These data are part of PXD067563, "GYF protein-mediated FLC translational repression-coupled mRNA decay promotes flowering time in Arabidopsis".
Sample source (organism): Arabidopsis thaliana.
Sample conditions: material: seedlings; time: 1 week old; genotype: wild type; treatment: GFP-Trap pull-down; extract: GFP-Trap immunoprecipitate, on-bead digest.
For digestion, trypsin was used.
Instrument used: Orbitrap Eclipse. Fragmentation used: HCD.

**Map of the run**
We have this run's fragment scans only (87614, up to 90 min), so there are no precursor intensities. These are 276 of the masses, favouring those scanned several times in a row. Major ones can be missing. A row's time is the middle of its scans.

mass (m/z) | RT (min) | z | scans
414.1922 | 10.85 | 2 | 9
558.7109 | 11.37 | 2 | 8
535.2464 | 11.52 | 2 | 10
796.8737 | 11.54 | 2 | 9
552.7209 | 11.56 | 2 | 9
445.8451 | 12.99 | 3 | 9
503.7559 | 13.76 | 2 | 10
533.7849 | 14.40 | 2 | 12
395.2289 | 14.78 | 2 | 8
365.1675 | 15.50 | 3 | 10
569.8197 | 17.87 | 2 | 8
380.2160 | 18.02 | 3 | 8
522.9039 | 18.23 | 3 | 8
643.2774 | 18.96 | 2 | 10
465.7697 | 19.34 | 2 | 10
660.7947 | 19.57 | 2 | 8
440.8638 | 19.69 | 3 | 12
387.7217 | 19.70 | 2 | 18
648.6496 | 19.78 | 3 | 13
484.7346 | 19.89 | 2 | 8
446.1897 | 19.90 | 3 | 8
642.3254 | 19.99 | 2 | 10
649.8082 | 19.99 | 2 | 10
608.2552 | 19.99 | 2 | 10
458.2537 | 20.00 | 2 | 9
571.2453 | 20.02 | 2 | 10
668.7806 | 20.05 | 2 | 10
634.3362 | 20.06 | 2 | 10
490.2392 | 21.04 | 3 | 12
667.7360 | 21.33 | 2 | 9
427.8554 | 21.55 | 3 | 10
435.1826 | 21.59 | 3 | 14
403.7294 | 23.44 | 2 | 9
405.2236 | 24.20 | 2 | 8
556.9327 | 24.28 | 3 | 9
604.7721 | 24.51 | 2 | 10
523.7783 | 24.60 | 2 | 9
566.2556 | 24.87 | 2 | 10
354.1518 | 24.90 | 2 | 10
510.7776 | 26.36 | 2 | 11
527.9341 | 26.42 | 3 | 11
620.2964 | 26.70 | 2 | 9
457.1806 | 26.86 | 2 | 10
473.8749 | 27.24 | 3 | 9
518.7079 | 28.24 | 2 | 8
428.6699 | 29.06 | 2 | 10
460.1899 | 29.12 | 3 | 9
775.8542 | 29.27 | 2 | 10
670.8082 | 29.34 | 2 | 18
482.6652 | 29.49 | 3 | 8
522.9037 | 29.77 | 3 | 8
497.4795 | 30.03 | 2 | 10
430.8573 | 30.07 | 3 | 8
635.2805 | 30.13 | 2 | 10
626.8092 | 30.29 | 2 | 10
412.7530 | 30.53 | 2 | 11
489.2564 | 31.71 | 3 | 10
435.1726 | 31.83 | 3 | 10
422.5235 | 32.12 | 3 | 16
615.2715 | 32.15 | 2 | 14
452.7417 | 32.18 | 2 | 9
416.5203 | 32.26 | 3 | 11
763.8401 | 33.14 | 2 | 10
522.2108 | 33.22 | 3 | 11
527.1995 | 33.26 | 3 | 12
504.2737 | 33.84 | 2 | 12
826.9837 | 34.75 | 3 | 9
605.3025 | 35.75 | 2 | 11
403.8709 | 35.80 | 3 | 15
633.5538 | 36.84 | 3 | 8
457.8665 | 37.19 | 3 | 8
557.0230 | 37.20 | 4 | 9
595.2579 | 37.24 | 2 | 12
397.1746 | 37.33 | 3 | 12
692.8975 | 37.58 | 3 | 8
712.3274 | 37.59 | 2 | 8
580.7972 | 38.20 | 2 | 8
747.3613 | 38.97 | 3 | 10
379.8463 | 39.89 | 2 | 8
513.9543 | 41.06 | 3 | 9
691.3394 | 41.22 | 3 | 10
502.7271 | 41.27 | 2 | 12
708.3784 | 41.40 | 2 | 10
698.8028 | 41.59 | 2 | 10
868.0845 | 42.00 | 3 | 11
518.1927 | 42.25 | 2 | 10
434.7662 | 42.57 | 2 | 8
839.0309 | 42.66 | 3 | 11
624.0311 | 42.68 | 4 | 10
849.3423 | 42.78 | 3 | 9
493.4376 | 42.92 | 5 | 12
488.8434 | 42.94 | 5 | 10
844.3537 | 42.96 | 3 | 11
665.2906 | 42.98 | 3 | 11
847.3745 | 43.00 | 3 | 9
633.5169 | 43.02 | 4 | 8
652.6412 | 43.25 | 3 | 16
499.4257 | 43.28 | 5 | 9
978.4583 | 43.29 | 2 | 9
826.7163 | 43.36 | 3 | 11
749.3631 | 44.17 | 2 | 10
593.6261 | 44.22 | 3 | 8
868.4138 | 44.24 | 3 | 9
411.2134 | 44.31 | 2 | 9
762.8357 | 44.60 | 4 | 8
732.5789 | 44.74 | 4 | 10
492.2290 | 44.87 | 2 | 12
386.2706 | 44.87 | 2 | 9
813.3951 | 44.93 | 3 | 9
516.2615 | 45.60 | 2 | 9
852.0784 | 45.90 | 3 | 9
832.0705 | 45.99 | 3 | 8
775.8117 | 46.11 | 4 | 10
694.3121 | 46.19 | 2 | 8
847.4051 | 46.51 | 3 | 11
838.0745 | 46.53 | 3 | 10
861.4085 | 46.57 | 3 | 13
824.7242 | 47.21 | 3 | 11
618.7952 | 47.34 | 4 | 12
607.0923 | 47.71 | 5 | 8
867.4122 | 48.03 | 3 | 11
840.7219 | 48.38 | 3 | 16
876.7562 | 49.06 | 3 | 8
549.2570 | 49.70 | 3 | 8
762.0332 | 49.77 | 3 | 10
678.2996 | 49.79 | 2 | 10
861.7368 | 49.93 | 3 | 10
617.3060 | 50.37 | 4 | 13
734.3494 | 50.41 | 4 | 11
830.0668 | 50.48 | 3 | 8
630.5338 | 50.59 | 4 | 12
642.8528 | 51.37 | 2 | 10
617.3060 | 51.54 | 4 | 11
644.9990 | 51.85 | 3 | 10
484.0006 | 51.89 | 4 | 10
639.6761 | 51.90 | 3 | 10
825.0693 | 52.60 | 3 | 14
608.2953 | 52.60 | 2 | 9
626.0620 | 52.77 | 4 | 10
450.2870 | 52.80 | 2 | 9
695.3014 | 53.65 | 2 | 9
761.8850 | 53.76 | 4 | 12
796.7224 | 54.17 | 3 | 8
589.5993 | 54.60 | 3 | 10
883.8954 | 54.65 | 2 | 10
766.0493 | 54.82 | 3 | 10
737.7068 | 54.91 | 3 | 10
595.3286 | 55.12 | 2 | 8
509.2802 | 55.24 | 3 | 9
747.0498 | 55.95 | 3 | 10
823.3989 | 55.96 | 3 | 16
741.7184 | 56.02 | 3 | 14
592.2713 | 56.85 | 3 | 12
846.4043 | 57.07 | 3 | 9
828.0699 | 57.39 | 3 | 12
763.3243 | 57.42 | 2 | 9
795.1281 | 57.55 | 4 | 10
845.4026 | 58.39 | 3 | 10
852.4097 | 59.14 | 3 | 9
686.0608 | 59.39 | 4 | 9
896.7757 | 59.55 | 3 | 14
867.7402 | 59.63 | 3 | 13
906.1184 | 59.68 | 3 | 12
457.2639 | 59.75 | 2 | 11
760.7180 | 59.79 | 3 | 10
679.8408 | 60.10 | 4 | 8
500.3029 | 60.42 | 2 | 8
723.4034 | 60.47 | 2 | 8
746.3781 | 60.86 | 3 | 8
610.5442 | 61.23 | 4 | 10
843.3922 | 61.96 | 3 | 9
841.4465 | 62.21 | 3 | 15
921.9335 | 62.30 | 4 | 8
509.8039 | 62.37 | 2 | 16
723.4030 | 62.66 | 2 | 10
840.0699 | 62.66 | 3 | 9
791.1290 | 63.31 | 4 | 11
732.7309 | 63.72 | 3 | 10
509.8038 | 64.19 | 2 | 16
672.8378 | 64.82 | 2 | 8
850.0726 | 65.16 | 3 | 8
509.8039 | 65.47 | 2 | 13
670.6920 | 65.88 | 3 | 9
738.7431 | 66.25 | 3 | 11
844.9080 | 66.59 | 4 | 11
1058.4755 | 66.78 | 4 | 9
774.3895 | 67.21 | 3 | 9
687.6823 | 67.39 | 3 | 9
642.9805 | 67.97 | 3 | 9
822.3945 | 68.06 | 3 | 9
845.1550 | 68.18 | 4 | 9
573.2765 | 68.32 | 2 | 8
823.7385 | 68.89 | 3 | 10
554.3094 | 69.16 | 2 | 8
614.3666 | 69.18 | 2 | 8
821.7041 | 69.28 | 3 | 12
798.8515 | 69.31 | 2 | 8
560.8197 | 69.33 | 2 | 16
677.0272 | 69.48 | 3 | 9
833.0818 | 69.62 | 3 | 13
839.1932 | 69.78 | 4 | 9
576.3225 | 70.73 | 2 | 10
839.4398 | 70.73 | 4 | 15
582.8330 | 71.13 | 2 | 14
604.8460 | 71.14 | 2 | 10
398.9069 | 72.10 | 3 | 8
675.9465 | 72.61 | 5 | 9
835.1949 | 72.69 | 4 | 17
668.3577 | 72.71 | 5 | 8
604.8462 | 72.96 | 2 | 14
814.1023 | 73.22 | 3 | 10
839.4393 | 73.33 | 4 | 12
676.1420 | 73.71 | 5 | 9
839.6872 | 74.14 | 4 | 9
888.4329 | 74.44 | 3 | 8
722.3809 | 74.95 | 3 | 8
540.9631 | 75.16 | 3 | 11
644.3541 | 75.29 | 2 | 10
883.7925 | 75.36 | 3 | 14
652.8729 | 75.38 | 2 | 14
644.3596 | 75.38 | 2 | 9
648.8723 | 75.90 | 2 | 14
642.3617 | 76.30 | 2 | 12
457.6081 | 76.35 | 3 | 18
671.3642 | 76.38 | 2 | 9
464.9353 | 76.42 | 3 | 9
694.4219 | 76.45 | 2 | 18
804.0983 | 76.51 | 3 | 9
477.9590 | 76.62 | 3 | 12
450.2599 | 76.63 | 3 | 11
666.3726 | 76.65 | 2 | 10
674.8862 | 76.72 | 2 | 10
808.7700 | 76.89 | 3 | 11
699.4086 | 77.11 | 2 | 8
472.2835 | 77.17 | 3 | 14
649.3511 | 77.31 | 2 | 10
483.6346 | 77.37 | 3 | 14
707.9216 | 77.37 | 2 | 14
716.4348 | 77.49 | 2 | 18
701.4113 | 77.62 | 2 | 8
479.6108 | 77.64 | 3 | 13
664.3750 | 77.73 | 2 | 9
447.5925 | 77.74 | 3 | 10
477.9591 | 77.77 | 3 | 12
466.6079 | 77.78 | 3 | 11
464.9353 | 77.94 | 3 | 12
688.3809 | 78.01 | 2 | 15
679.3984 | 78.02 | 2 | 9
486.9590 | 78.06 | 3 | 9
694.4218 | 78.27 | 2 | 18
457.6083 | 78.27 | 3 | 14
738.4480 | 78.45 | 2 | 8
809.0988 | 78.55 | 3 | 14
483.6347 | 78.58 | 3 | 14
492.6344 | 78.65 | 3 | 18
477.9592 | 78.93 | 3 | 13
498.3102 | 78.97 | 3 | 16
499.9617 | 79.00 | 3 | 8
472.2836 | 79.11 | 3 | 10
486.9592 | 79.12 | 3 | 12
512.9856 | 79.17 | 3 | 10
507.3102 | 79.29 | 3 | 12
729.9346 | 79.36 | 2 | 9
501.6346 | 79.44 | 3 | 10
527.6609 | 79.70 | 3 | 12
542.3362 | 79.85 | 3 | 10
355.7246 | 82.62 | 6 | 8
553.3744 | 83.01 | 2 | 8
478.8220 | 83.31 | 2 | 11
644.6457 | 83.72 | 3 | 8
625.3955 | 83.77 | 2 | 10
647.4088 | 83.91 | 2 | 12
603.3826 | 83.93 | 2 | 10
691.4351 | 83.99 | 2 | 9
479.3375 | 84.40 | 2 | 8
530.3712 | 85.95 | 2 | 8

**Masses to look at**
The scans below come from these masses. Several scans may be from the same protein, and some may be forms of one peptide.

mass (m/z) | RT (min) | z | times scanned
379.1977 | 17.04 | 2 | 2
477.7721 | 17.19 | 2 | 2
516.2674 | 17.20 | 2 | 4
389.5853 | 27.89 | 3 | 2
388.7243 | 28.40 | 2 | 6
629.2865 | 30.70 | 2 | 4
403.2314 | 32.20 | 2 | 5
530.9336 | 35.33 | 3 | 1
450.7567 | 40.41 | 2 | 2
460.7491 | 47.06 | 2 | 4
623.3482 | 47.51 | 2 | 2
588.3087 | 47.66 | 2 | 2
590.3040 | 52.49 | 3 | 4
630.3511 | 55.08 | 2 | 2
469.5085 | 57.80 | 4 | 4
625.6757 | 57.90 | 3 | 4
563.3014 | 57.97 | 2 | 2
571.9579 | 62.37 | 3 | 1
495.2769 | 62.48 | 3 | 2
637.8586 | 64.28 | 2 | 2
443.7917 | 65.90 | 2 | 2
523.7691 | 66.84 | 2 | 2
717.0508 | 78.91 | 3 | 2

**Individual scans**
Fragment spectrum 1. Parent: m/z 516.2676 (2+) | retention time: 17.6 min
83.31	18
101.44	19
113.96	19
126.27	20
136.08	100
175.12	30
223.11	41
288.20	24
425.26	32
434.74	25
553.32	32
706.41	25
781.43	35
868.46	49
Best match: YSDIQHIR 99%
Source protein: Phosphoglucan phosphatase DSP4, chloroplastic (DSP4, Q9FEB5)
Annotation: y1 175.12, y2 288.20, y3 425.26, y4 553.32, y6 781.43, y7 868.46, y7++ 434.74, a2 223.11, immonium Y 136.08

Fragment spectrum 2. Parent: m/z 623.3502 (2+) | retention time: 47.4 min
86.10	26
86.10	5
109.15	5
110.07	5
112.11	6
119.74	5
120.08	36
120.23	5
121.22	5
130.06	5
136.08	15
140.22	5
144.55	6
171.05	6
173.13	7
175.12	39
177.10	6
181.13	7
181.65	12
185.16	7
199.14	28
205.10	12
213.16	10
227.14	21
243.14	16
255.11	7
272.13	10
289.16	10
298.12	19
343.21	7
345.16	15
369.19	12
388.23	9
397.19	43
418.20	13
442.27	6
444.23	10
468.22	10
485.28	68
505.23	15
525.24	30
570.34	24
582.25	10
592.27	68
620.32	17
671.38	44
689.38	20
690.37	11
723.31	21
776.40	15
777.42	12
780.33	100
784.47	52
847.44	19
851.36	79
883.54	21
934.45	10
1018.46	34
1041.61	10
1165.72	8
Best match: GFGTVITGAVPAR 99%
Source protein: Putative mitochondrial carrier protein (F14F8_20, Q9LFW2)
Annotation: y1 175.12, y3 343.21, y4 442.27, y6 570.34, y7 671.38, y8 784.47, y9 883.54, y11 1041.61, b2 205.10, b4-H2O 345.16, b5-H2O 444.23, a2 177.10, immonium L/I 86.10, immonium F 120.08

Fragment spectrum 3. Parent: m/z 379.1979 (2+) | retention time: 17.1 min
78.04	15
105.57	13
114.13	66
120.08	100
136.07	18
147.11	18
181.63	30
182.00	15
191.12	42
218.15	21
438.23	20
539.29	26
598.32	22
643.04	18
Best match: AFTGYAK 85%
Source protein: Large ribosomal subunit protein uL3z (ARP1, P17094)
Annotation: y1 147.11, y2 218.15, y4 438.23, y5 539.29, a2 191.12, immonium F 120.08, immonium Y 136.07

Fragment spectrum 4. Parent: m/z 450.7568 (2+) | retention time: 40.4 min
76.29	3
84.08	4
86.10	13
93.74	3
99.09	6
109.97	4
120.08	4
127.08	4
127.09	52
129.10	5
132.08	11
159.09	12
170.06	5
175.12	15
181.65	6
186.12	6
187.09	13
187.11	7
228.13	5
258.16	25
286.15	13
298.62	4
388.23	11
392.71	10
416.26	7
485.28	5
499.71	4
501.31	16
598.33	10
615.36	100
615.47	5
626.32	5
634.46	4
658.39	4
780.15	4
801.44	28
Best match: VWNINVR 99%
Source protein: hypothetical protein (AT9943_LOCUS14412, A0A7G2EYW1)
Annotation: y1 175.12, y3 388.23, y4 501.31, y5 615.36, y6 801.44, b2 286.15, y5-NH3 598.33, y6-NH3++ 392.71, a2 258.16, NI internal 228.13, immonium L/I 86.10, immonium W 159.09

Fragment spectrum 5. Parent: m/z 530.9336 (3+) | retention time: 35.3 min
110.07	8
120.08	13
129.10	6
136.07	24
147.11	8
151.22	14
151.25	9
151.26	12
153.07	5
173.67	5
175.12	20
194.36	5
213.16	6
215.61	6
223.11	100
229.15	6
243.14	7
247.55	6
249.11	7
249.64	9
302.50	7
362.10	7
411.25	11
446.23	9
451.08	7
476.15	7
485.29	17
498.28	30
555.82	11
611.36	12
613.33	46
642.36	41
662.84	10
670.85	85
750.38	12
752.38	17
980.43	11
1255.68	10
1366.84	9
Best match: SYDDRLETLSHVR 99%
Source protein: Biotin synthase, mitochondrial (BIO2, P54967)
Annotation: y1 175.12, y3 411.25, y4 498.28, y4++ 249.64, y5 611.36, y9++ 555.82, y10++ 613.33, y11++ 670.85, y12++ 752.38, b8 980.43, a2 223.11, immonium H 110.07, immonium Y 136.07

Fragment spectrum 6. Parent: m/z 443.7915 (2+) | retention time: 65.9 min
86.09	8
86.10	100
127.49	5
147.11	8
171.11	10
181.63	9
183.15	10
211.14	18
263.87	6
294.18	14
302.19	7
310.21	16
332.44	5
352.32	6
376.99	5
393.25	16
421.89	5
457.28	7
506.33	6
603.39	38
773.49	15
Best match: LGLPLVFK 99%
Source protein: 2-dehydro-3-deoxyphosphooctonate aldolase 2 (KDSA2, Q6NQL4)
Annotation: y1 147.11, y2 294.18, y3 393.25, y4 506.33, y5 603.39, y5++ 302.19, y7 773.49, b2 171.11, LP-CO internal 183.15, LP internal 211.14, PLV internal 310.21, PLVF internal 457.28, immonium L/I 86.10

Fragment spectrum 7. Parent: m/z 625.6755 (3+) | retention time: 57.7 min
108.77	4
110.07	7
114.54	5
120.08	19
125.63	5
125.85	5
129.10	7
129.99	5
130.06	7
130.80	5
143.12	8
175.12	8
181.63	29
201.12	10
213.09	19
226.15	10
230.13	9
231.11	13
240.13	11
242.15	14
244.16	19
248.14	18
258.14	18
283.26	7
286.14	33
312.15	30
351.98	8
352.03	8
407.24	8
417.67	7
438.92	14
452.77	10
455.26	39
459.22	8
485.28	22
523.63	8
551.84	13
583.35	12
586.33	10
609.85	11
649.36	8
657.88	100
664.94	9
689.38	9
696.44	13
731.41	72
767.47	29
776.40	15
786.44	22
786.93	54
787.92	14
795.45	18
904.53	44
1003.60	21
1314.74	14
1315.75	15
Best match: DGIQFPDVVHALKPNPK 99%
Source protein: Catalase-3 (CAT3, Q42547)
Annotation: y2 244.16, y4 455.26, y5 583.35, y6 696.44, y7 767.47, y8 904.53, y8++ 452.77, y9 1003.60, y10++ 551.84, y12 1314.74, y12++ 657.88, y13++ 731.41, y14++ 795.45, b3 286.14, y1-H2O 129.10, y2-H2O 226.15, y12-NH3++ 649.36, y14-H2O++ 786.44, y14-NH3++ 786.93, a3 258.14, PD internal 213.09, IQ internal 242.15, PDV internal 312.15, VVHA internal 407.24, FPDV internal 459.22, immonium H 110.07, immonium F 120.08

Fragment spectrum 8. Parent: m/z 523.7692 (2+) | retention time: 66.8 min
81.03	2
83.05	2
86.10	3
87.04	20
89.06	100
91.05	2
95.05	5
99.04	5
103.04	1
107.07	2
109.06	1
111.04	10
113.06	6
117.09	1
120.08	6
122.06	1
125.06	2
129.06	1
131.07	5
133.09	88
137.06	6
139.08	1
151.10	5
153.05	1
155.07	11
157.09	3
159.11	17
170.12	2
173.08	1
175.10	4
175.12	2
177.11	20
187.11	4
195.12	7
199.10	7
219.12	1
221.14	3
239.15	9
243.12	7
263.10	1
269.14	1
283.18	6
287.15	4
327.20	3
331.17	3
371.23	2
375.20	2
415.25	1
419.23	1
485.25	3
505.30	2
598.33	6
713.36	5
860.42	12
Best match: SVFDLYFR 90%
Source protein: Nicotinate phosphoribosyltransferase 2 (NAPRT2, Q84WV8) (or a close relative)
Annotation: y1 175.12, y3 485.25, y4 598.33, y5 713.36, y6 860.42, b2 187.11, a2 159.11, immonium L/I 86.10, immonium F 120.08

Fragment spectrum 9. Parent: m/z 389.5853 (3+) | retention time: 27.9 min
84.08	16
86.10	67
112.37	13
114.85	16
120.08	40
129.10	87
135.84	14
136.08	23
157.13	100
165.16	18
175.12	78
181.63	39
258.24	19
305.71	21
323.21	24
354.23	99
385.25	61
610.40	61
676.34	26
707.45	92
Best match: AIFKPPKPIR 90%
Source protein: glucose-6-phosphate 1-epimerase (At5g57330, A0A178UC08)
Annotation: y1 175.12, y3 385.25, y5 610.40, y5++ 305.71, y6 707.45, y6++ 354.23, a2 157.13, KPP internal 323.21, immonium K-NH3 84.08, immonium L/I 86.10, immonium F 120.08

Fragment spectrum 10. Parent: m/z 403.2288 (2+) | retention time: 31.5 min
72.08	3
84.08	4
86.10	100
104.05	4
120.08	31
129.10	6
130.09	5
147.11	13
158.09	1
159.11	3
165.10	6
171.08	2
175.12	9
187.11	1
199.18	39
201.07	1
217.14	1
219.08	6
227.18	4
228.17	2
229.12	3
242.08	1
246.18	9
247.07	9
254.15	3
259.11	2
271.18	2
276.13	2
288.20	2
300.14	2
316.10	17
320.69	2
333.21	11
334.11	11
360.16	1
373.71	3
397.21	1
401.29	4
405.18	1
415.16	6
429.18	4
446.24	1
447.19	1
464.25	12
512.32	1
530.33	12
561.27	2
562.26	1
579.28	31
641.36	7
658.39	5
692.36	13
Best match: LIDMSVK 99%
Source protein: ATP synthase subunit delta, chloroplastic (ATPD, Q9SSS9)
Annotation: y1 147.11, y2 246.18, y3 333.21, y4 464.25, y5 579.28, y6 692.36, b2 227.18, y1-H2O 129.10, y1-NH3 130.09, y2-H2O 228.17, y4-H2O 446.24, y5-H2O 561.27, a2 199.18, SV-CO internal 159.11, SV internal 187.11, MS-H2O internal 201.07, MS internal 219.08, ID internal 229.12, DM internal 247.07, DMS-H2O internal 316.10, DMS internal 334.11, IDM internal 360.16, IDMS internal 447.19, immonium V 72.08, immonium K-NH3 84.08, immonium L/I 86.10, immonium M 104.05

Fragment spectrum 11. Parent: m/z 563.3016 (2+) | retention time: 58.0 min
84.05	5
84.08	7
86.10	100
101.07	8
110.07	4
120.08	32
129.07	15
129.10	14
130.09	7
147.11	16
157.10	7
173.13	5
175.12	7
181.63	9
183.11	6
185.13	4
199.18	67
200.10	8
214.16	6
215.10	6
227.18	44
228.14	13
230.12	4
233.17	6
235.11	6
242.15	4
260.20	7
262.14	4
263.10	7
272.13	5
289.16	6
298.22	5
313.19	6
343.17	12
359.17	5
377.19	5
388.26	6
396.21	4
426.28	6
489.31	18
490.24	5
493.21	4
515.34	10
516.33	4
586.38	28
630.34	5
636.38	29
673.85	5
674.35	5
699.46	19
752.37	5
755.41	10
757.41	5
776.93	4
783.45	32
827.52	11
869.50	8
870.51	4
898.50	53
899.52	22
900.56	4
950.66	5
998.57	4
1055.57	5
Best match: AGVDFFTQIK 99%
Source protein: Methylmalonate-semialdehyde dehydrogenase [acylating], mitochondrial (ALDH6B2, Q0WM29)
Annotation: y1 147.11, y2 260.20, y3 388.26, y4 489.31, y5 636.38, y6 783.45, b2 129.07, b3 228.14, b4 343.17, b5 490.24, y1-H2O 129.10, y1-NH3 130.09, a2 101.07, GVD internal 272.13, FTQ-H2O internal 359.17, FTQ internal 377.19, immonium Q-NH3 84.05, immonium K-NH3 84.08, immonium L/I 86.10, immonium F 120.08
Probable second peptide in the scan: ILAQIALLNR, 2+, precursor 562.86. Ions: y1 175.12, b2 227.18, y2 289.16, b3 298.22, b4 426.28, y4 515.34, y5 586.38, y6 699.46, y7 827.52

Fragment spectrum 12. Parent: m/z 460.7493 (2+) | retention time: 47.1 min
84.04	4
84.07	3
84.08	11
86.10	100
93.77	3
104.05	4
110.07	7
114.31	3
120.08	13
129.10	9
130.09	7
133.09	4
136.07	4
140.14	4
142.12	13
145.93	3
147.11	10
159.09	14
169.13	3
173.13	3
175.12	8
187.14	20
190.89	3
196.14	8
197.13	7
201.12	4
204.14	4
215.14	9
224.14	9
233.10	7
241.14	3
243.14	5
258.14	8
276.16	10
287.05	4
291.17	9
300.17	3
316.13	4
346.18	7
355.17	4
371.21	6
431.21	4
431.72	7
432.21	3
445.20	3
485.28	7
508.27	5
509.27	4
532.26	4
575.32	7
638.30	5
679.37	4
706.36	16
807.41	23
Best match: ITMIWEK 98%
Source protein: AT4G23670 protein (At4g23670, Q9SUR0) (or a close relative)
Annotation: y1 147.11, y2 276.16, y4 575.32, y5 706.36, y6 807.41, b2 215.14, b3 346.18, y1-H2O 129.10, y1-NH3 130.09, y2-H2O 258.14, y3-NH3 445.20, b2-H2O 197.13, a2 187.14, TM internal 233.10, WE internal 316.13, MIW internal 431.21, TMIW internal 532.26, immonium E-H2O 84.04, immonium K-NH3 84.08, immonium L/I 86.10, immonium M 104.05, immonium W 159.09

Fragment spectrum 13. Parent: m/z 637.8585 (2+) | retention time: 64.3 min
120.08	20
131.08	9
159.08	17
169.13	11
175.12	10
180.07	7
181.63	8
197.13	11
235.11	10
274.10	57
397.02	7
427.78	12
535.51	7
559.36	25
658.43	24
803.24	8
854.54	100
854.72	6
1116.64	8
Best match: SADFPVVGIITR 99%
Source protein: Starch synthase 3, chloroplastic/amyloplastic (SS3, F4IAG2)
Annotation: y1 175.12, y5 559.36, y6 658.43, y8 854.54, y8++ 427.78, y10 1116.64, b2 159.08, b3 274.10, a2 131.08, PV-CO internal 169.13, PV internal 197.13, immonium F 120.08

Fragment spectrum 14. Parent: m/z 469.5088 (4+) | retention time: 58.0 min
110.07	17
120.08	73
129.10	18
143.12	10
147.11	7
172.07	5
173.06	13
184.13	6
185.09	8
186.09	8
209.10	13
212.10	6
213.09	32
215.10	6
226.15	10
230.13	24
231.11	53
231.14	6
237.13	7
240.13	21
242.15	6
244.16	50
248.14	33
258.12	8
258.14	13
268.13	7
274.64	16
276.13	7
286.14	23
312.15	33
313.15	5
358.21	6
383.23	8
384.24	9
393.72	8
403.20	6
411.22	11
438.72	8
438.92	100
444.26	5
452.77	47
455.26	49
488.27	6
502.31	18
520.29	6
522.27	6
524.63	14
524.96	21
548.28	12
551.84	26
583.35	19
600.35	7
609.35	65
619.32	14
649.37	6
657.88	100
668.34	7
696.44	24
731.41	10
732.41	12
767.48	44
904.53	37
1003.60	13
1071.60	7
The same neutral mass as scan 7, in a different charge state and at about the same time. The peaks in common include that scan's y6, y7, y8, y8++, y9, y10++, y12++ and y13++.
Best match: DGIQFPDVVHALKPNPK 99%
Source protein: Catalase-3 (CAT3, Q42547)
Annotation: y1 147.11, y2 244.16, y3 358.21, y4 455.26, y5 583.35, y6 696.44, y7 767.48, y7++ 384.24, y8 904.53, y8++ 452.77, y9 1003.60, y9++ 502.31, y10++ 551.84, y11++ 609.35, y12++ 657.88, y12+++ 438.92, y13++ 731.41, b2 173.06, b3 286.14, y1-H2O 129.10, y2-H2O 226.15, y8-NH3++ 444.26, y11-H2O++ 600.35, y12-NH3++ 649.37, b3-H2O 268.13, a3 258.14, PD-CO internal 185.09, HA internal 209.10, PN internal 212.10, PD internal 213.09, DV internal 215.10, VH internal 237.13, IQ internal 242.15, QF-CO internal 248.14, QF internal 276.13, PDV internal 312.15, PDVV internal 411.22, PDVVH internal 548.28, PDVVHA internal 619.32, immonium H 110.07, immonium F 120.08

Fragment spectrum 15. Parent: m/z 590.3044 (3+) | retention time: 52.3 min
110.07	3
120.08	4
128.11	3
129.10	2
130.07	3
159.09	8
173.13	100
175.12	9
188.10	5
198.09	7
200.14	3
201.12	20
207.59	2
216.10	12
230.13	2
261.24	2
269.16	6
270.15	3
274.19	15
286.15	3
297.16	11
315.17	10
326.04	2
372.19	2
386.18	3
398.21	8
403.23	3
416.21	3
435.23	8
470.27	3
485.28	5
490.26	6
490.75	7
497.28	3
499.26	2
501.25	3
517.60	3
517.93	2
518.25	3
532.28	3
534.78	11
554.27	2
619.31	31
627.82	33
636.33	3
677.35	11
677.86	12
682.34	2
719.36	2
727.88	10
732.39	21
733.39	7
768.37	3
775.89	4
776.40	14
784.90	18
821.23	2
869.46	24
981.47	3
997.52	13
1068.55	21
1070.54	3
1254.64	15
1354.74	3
Best match: SLNTVWAQHLSEEVR 99%
Source protein: Large ribosomal subunit protein uL3z (ARP1, P17094)
Annotation: y1 175.12, y2 274.19, y3 403.23, y4 532.28, y5 619.31, y6 732.39, y7 869.46, y7++ 435.23, y8 997.52, y8++ 499.26, y9 1068.55, y9++ 534.78, y10 1254.64, y10++ 627.82, y11++ 677.35, y12++ 727.88, y13++ 784.90, b2 201.12, b3 315.17, b4 416.21, y8-H2O++ 490.26, y8-NH3++ 490.75, y12-NH3++ 719.36, y13-H2O++ 775.89, y13-NH3++ 776.40, b3-H2O 297.16, b4-H2O 398.21, b5-H2O 497.28, a2 173.13, NT-CO internal 188.10, NT-H2O internal 198.09, NT internal 216.10, VW internal 286.15, WAQ internal 386.18, NTVW internal 501.25, immonium H 110.07, immonium W 159.09, y11++ isotope 677.86

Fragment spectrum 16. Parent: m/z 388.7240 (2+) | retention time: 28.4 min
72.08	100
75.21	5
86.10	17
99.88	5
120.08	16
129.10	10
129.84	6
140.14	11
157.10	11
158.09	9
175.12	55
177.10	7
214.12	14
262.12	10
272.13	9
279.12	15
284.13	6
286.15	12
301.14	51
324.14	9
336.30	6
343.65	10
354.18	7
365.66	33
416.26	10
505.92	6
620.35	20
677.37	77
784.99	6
Best match: VGGFLQR 98%
Source protein: Probable elongation factor 1-gamma 2 (At1g57720, Q9FVT2) (or a close relative)
Annotation: y1 175.12, y3 416.26, y5 620.35, y6 677.37, b2 157.10, b3 214.12, y1-NH3 158.09, y2-NH3 286.15, a2 129.10, GGF internal 262.12, immonium V 72.08, immonium L/I 86.10, immonium F 120.08

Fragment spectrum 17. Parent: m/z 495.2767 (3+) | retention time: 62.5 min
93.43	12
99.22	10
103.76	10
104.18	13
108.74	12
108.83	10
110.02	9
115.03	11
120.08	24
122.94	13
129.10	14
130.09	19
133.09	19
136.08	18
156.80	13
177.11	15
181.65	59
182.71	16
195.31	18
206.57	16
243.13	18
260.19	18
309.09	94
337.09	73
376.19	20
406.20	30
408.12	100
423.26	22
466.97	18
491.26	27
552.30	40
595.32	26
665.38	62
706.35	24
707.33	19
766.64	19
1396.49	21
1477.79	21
Best match: KTNFSQILEYIK 99%
Source protein: Biotin synthase, mitochondrial (BIO2, P54967)
Annotation: y2 260.19, y3 423.26, y4 552.30, y5 665.38, b4 491.26, b6 706.35, y1-H2O 129.10, y1-NH3 130.09, LEY internal 406.20, immonium F 120.08, immonium Y 136.08

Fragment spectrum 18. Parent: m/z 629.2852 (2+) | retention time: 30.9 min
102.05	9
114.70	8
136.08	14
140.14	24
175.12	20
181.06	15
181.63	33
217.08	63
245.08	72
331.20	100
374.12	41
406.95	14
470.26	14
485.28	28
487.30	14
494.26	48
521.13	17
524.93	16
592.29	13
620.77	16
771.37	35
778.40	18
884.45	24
Best match: DEEINYYPSK 99%
Source protein: Catalase-3 (CAT3, Q42547)
Annotation: y3 331.20, y4 494.26, y6 771.37, y7 884.45, b2 245.08, b3 374.12, a2 217.08, prec-NH3++ 620.77, immonium E 102.05, immonium Y 136.08

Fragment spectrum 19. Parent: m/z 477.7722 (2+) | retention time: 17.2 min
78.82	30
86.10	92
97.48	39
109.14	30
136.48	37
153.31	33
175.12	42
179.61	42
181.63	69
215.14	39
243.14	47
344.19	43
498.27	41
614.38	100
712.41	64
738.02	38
Against scan 5, the neutral mass is about 636.25 Da lighter. Shared peaks include scan 5's y1 and y4. Moved by the same mass: that scan's b8 to 344.19 (b3 here).
Best match: LETLSHVR 95%
Source protein: Biotin synthase, mitochondrial (BIO2, P54967)
Annotation: y1 175.12, y4 498.27, y6 712.41, b2 243.14, b3 344.19, a2 215.14, immonium L/I 86.10

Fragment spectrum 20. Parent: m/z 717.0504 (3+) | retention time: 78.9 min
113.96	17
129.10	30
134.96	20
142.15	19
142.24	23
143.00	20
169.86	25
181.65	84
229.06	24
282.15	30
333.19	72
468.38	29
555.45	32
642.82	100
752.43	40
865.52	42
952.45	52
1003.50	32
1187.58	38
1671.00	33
Best match: AKNPLDLLPPSPMVLDDWK 90%
Source protein: Probable elongation factor 1-gamma 2 (At1g57720, Q9FVT2) (or a close relative)
Annotation: y2 333.19, y8 1003.50, y10 1187.58, y11++ 642.82, b7 752.43, b8 865.52, y1-H2O 129.10, PPS internal 282.15

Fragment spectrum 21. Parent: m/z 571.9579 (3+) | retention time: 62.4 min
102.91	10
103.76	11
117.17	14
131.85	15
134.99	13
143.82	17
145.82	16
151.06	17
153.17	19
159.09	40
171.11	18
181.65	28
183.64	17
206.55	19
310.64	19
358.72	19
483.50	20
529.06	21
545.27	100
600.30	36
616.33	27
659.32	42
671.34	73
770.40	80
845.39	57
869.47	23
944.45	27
Best match: KDGLADAVVWNPWDK 90%
Source protein: glucose-6-phosphate 1-epimerase (At5g57330, A0A178UC08)
Annotation: y4 545.27, y5 659.32, y6 845.39, y7 944.45, b6 600.30, b7 671.34, b8 770.40, b9 869.47, immonium W 159.09

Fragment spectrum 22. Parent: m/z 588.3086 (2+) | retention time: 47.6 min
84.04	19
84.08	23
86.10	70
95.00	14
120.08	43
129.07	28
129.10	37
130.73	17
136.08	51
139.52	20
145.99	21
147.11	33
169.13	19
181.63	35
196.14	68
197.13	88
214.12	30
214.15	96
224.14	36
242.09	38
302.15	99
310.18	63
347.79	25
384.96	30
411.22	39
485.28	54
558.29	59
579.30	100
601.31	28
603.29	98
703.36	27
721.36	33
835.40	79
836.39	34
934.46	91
Best match: QIVNYFTYK 99%
Source protein: hypothetical protein (AT9943_LOCUS19608, A0A7G2F8W7)
Annotation: y1 147.11, y2 310.18, y3 411.22, y4 558.29, y5 721.36, y6 835.40, y7 934.46, y1-H2O 129.10, y5-H2O 703.36, b2-H2O 224.14, a2 214.15, prec-H2O++ 579.30, VN internal 214.12, immonium Q-NH3 84.04, immonium K-NH3 84.08, immonium L/I 86.10, immonium F 120.08, immonium Y 136.08

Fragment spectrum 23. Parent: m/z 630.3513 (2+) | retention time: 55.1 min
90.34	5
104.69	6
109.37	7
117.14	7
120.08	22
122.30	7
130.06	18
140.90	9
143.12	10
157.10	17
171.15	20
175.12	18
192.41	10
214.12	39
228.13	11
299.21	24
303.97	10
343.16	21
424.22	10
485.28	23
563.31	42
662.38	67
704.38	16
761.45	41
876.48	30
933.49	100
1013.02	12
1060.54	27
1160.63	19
Best match: VGGLGDVVTSLSR 99%
Source protein: Starch synthase 3, chloroplastic/amyloplastic (SS3, F4IAG2)
Annotation: y1 175.12, y5 563.31, y6 662.38, y7 761.45, y8 876.48, y9 933.49, y12 1160.63, b2 157.10, b3 214.12, GGL internal 228.13, GLGD internal 343.16

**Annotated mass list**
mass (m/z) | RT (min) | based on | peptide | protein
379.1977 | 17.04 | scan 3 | AFTGYAK | ARP1
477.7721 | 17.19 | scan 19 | LETLSHVR | BIO2
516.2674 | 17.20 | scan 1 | YSDIQHIR | DSP4
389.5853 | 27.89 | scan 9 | AIFKPPKPIR | glucose-6-phosphate 1-epimerase (A0A178UC08)
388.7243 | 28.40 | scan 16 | VGGFLQR | At1g57720 (or a close relative)
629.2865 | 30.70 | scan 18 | DEEINYYPSK | CAT3
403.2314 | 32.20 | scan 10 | LIDMSVK | ATPD
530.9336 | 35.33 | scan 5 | SYDDRLETLSHVR | BIO2
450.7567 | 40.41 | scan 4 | VWNINVR | hypothetical protein (A0A7G2EYW1)
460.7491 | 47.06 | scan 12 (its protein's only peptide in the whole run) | ITMIWEK | AT4G23670 protein (Q9SUR0) (or a close relative) (rests on one peptide)
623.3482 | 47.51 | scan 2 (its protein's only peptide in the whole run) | GFGTVITGAVPAR | Putative mitochondrial carrier protein (Q9LFW2) (rests on one peptide)
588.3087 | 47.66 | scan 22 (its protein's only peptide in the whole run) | QIVNYFTYK | hypothetical protein (A0A7G2F8W7) (rests on one peptide)
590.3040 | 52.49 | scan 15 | SLNTVWAQHLSEEVR | ARP1
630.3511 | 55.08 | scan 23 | VGGLGDVVTSLSR | SS3
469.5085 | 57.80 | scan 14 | DGIQFPDVVHALKPNPK | CAT3
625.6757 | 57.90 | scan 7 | DGIQFPDVVHALKPNPK | CAT3
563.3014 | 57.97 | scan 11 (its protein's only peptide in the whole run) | AGVDFFTQIK | ALDH6B2 (rests on one peptide)
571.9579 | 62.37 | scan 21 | KDGLADAVVWNPWDK | glucose-6-phosphate 1-epimerase (A0A178UC08)
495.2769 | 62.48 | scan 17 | KTNFSQILEYIK | BIO2
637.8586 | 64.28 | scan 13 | SADFPVVGIITR | SS3
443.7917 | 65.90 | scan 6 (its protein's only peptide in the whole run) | LGLPLVFK | KDSA2 (rests on one peptide)
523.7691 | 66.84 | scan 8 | SVFDLYFR | NAPRT2 (or a close relative)
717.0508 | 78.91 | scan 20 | AKNPLDLLPPSPMVLDDWK | At1g57720 (or a close relative)

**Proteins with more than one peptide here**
- Scans 3 and 15: 2 peptides of Large ribosomal subunit protein uL3z (ARP1, P17094). These scans cover residues 101-115 and 129-135 of its 389 residues.
- Scans 5, 17 and 19: 3 peptides of Biotin synthase, mitochondrial (BIO2, P54967). These scans cover residues 150-161 and 212-224 of its 378 residues.
- Scans 7, 14 and 18: 2 peptides of Catalase-3 (CAT3, Q42547). These scans cover residues 147-163 and 387-396 of its 492 residues.
- Scans 9 and 21: 2 peptides of glucose-6-phosphate 1-epimerase (At5g57330, A0A178UC08). These scans cover residues 57-66 and 237-251 of its 312 residues.
- Scans 13 and 23: 2 peptides of Starch synthase 3, chloroplastic/amyloplastic (SS3, F4IAG2). These scans cover residues 609-621 and 843-854 of its 1042 residues.
- Scans 16 and 20: 2 peptides of Probable elongation factor 1-gamma 2 (At1g57720, Q9FVT2). These scans cover residues 253-271 and 321-327 of its 413 residues. Each could also come from a close relative.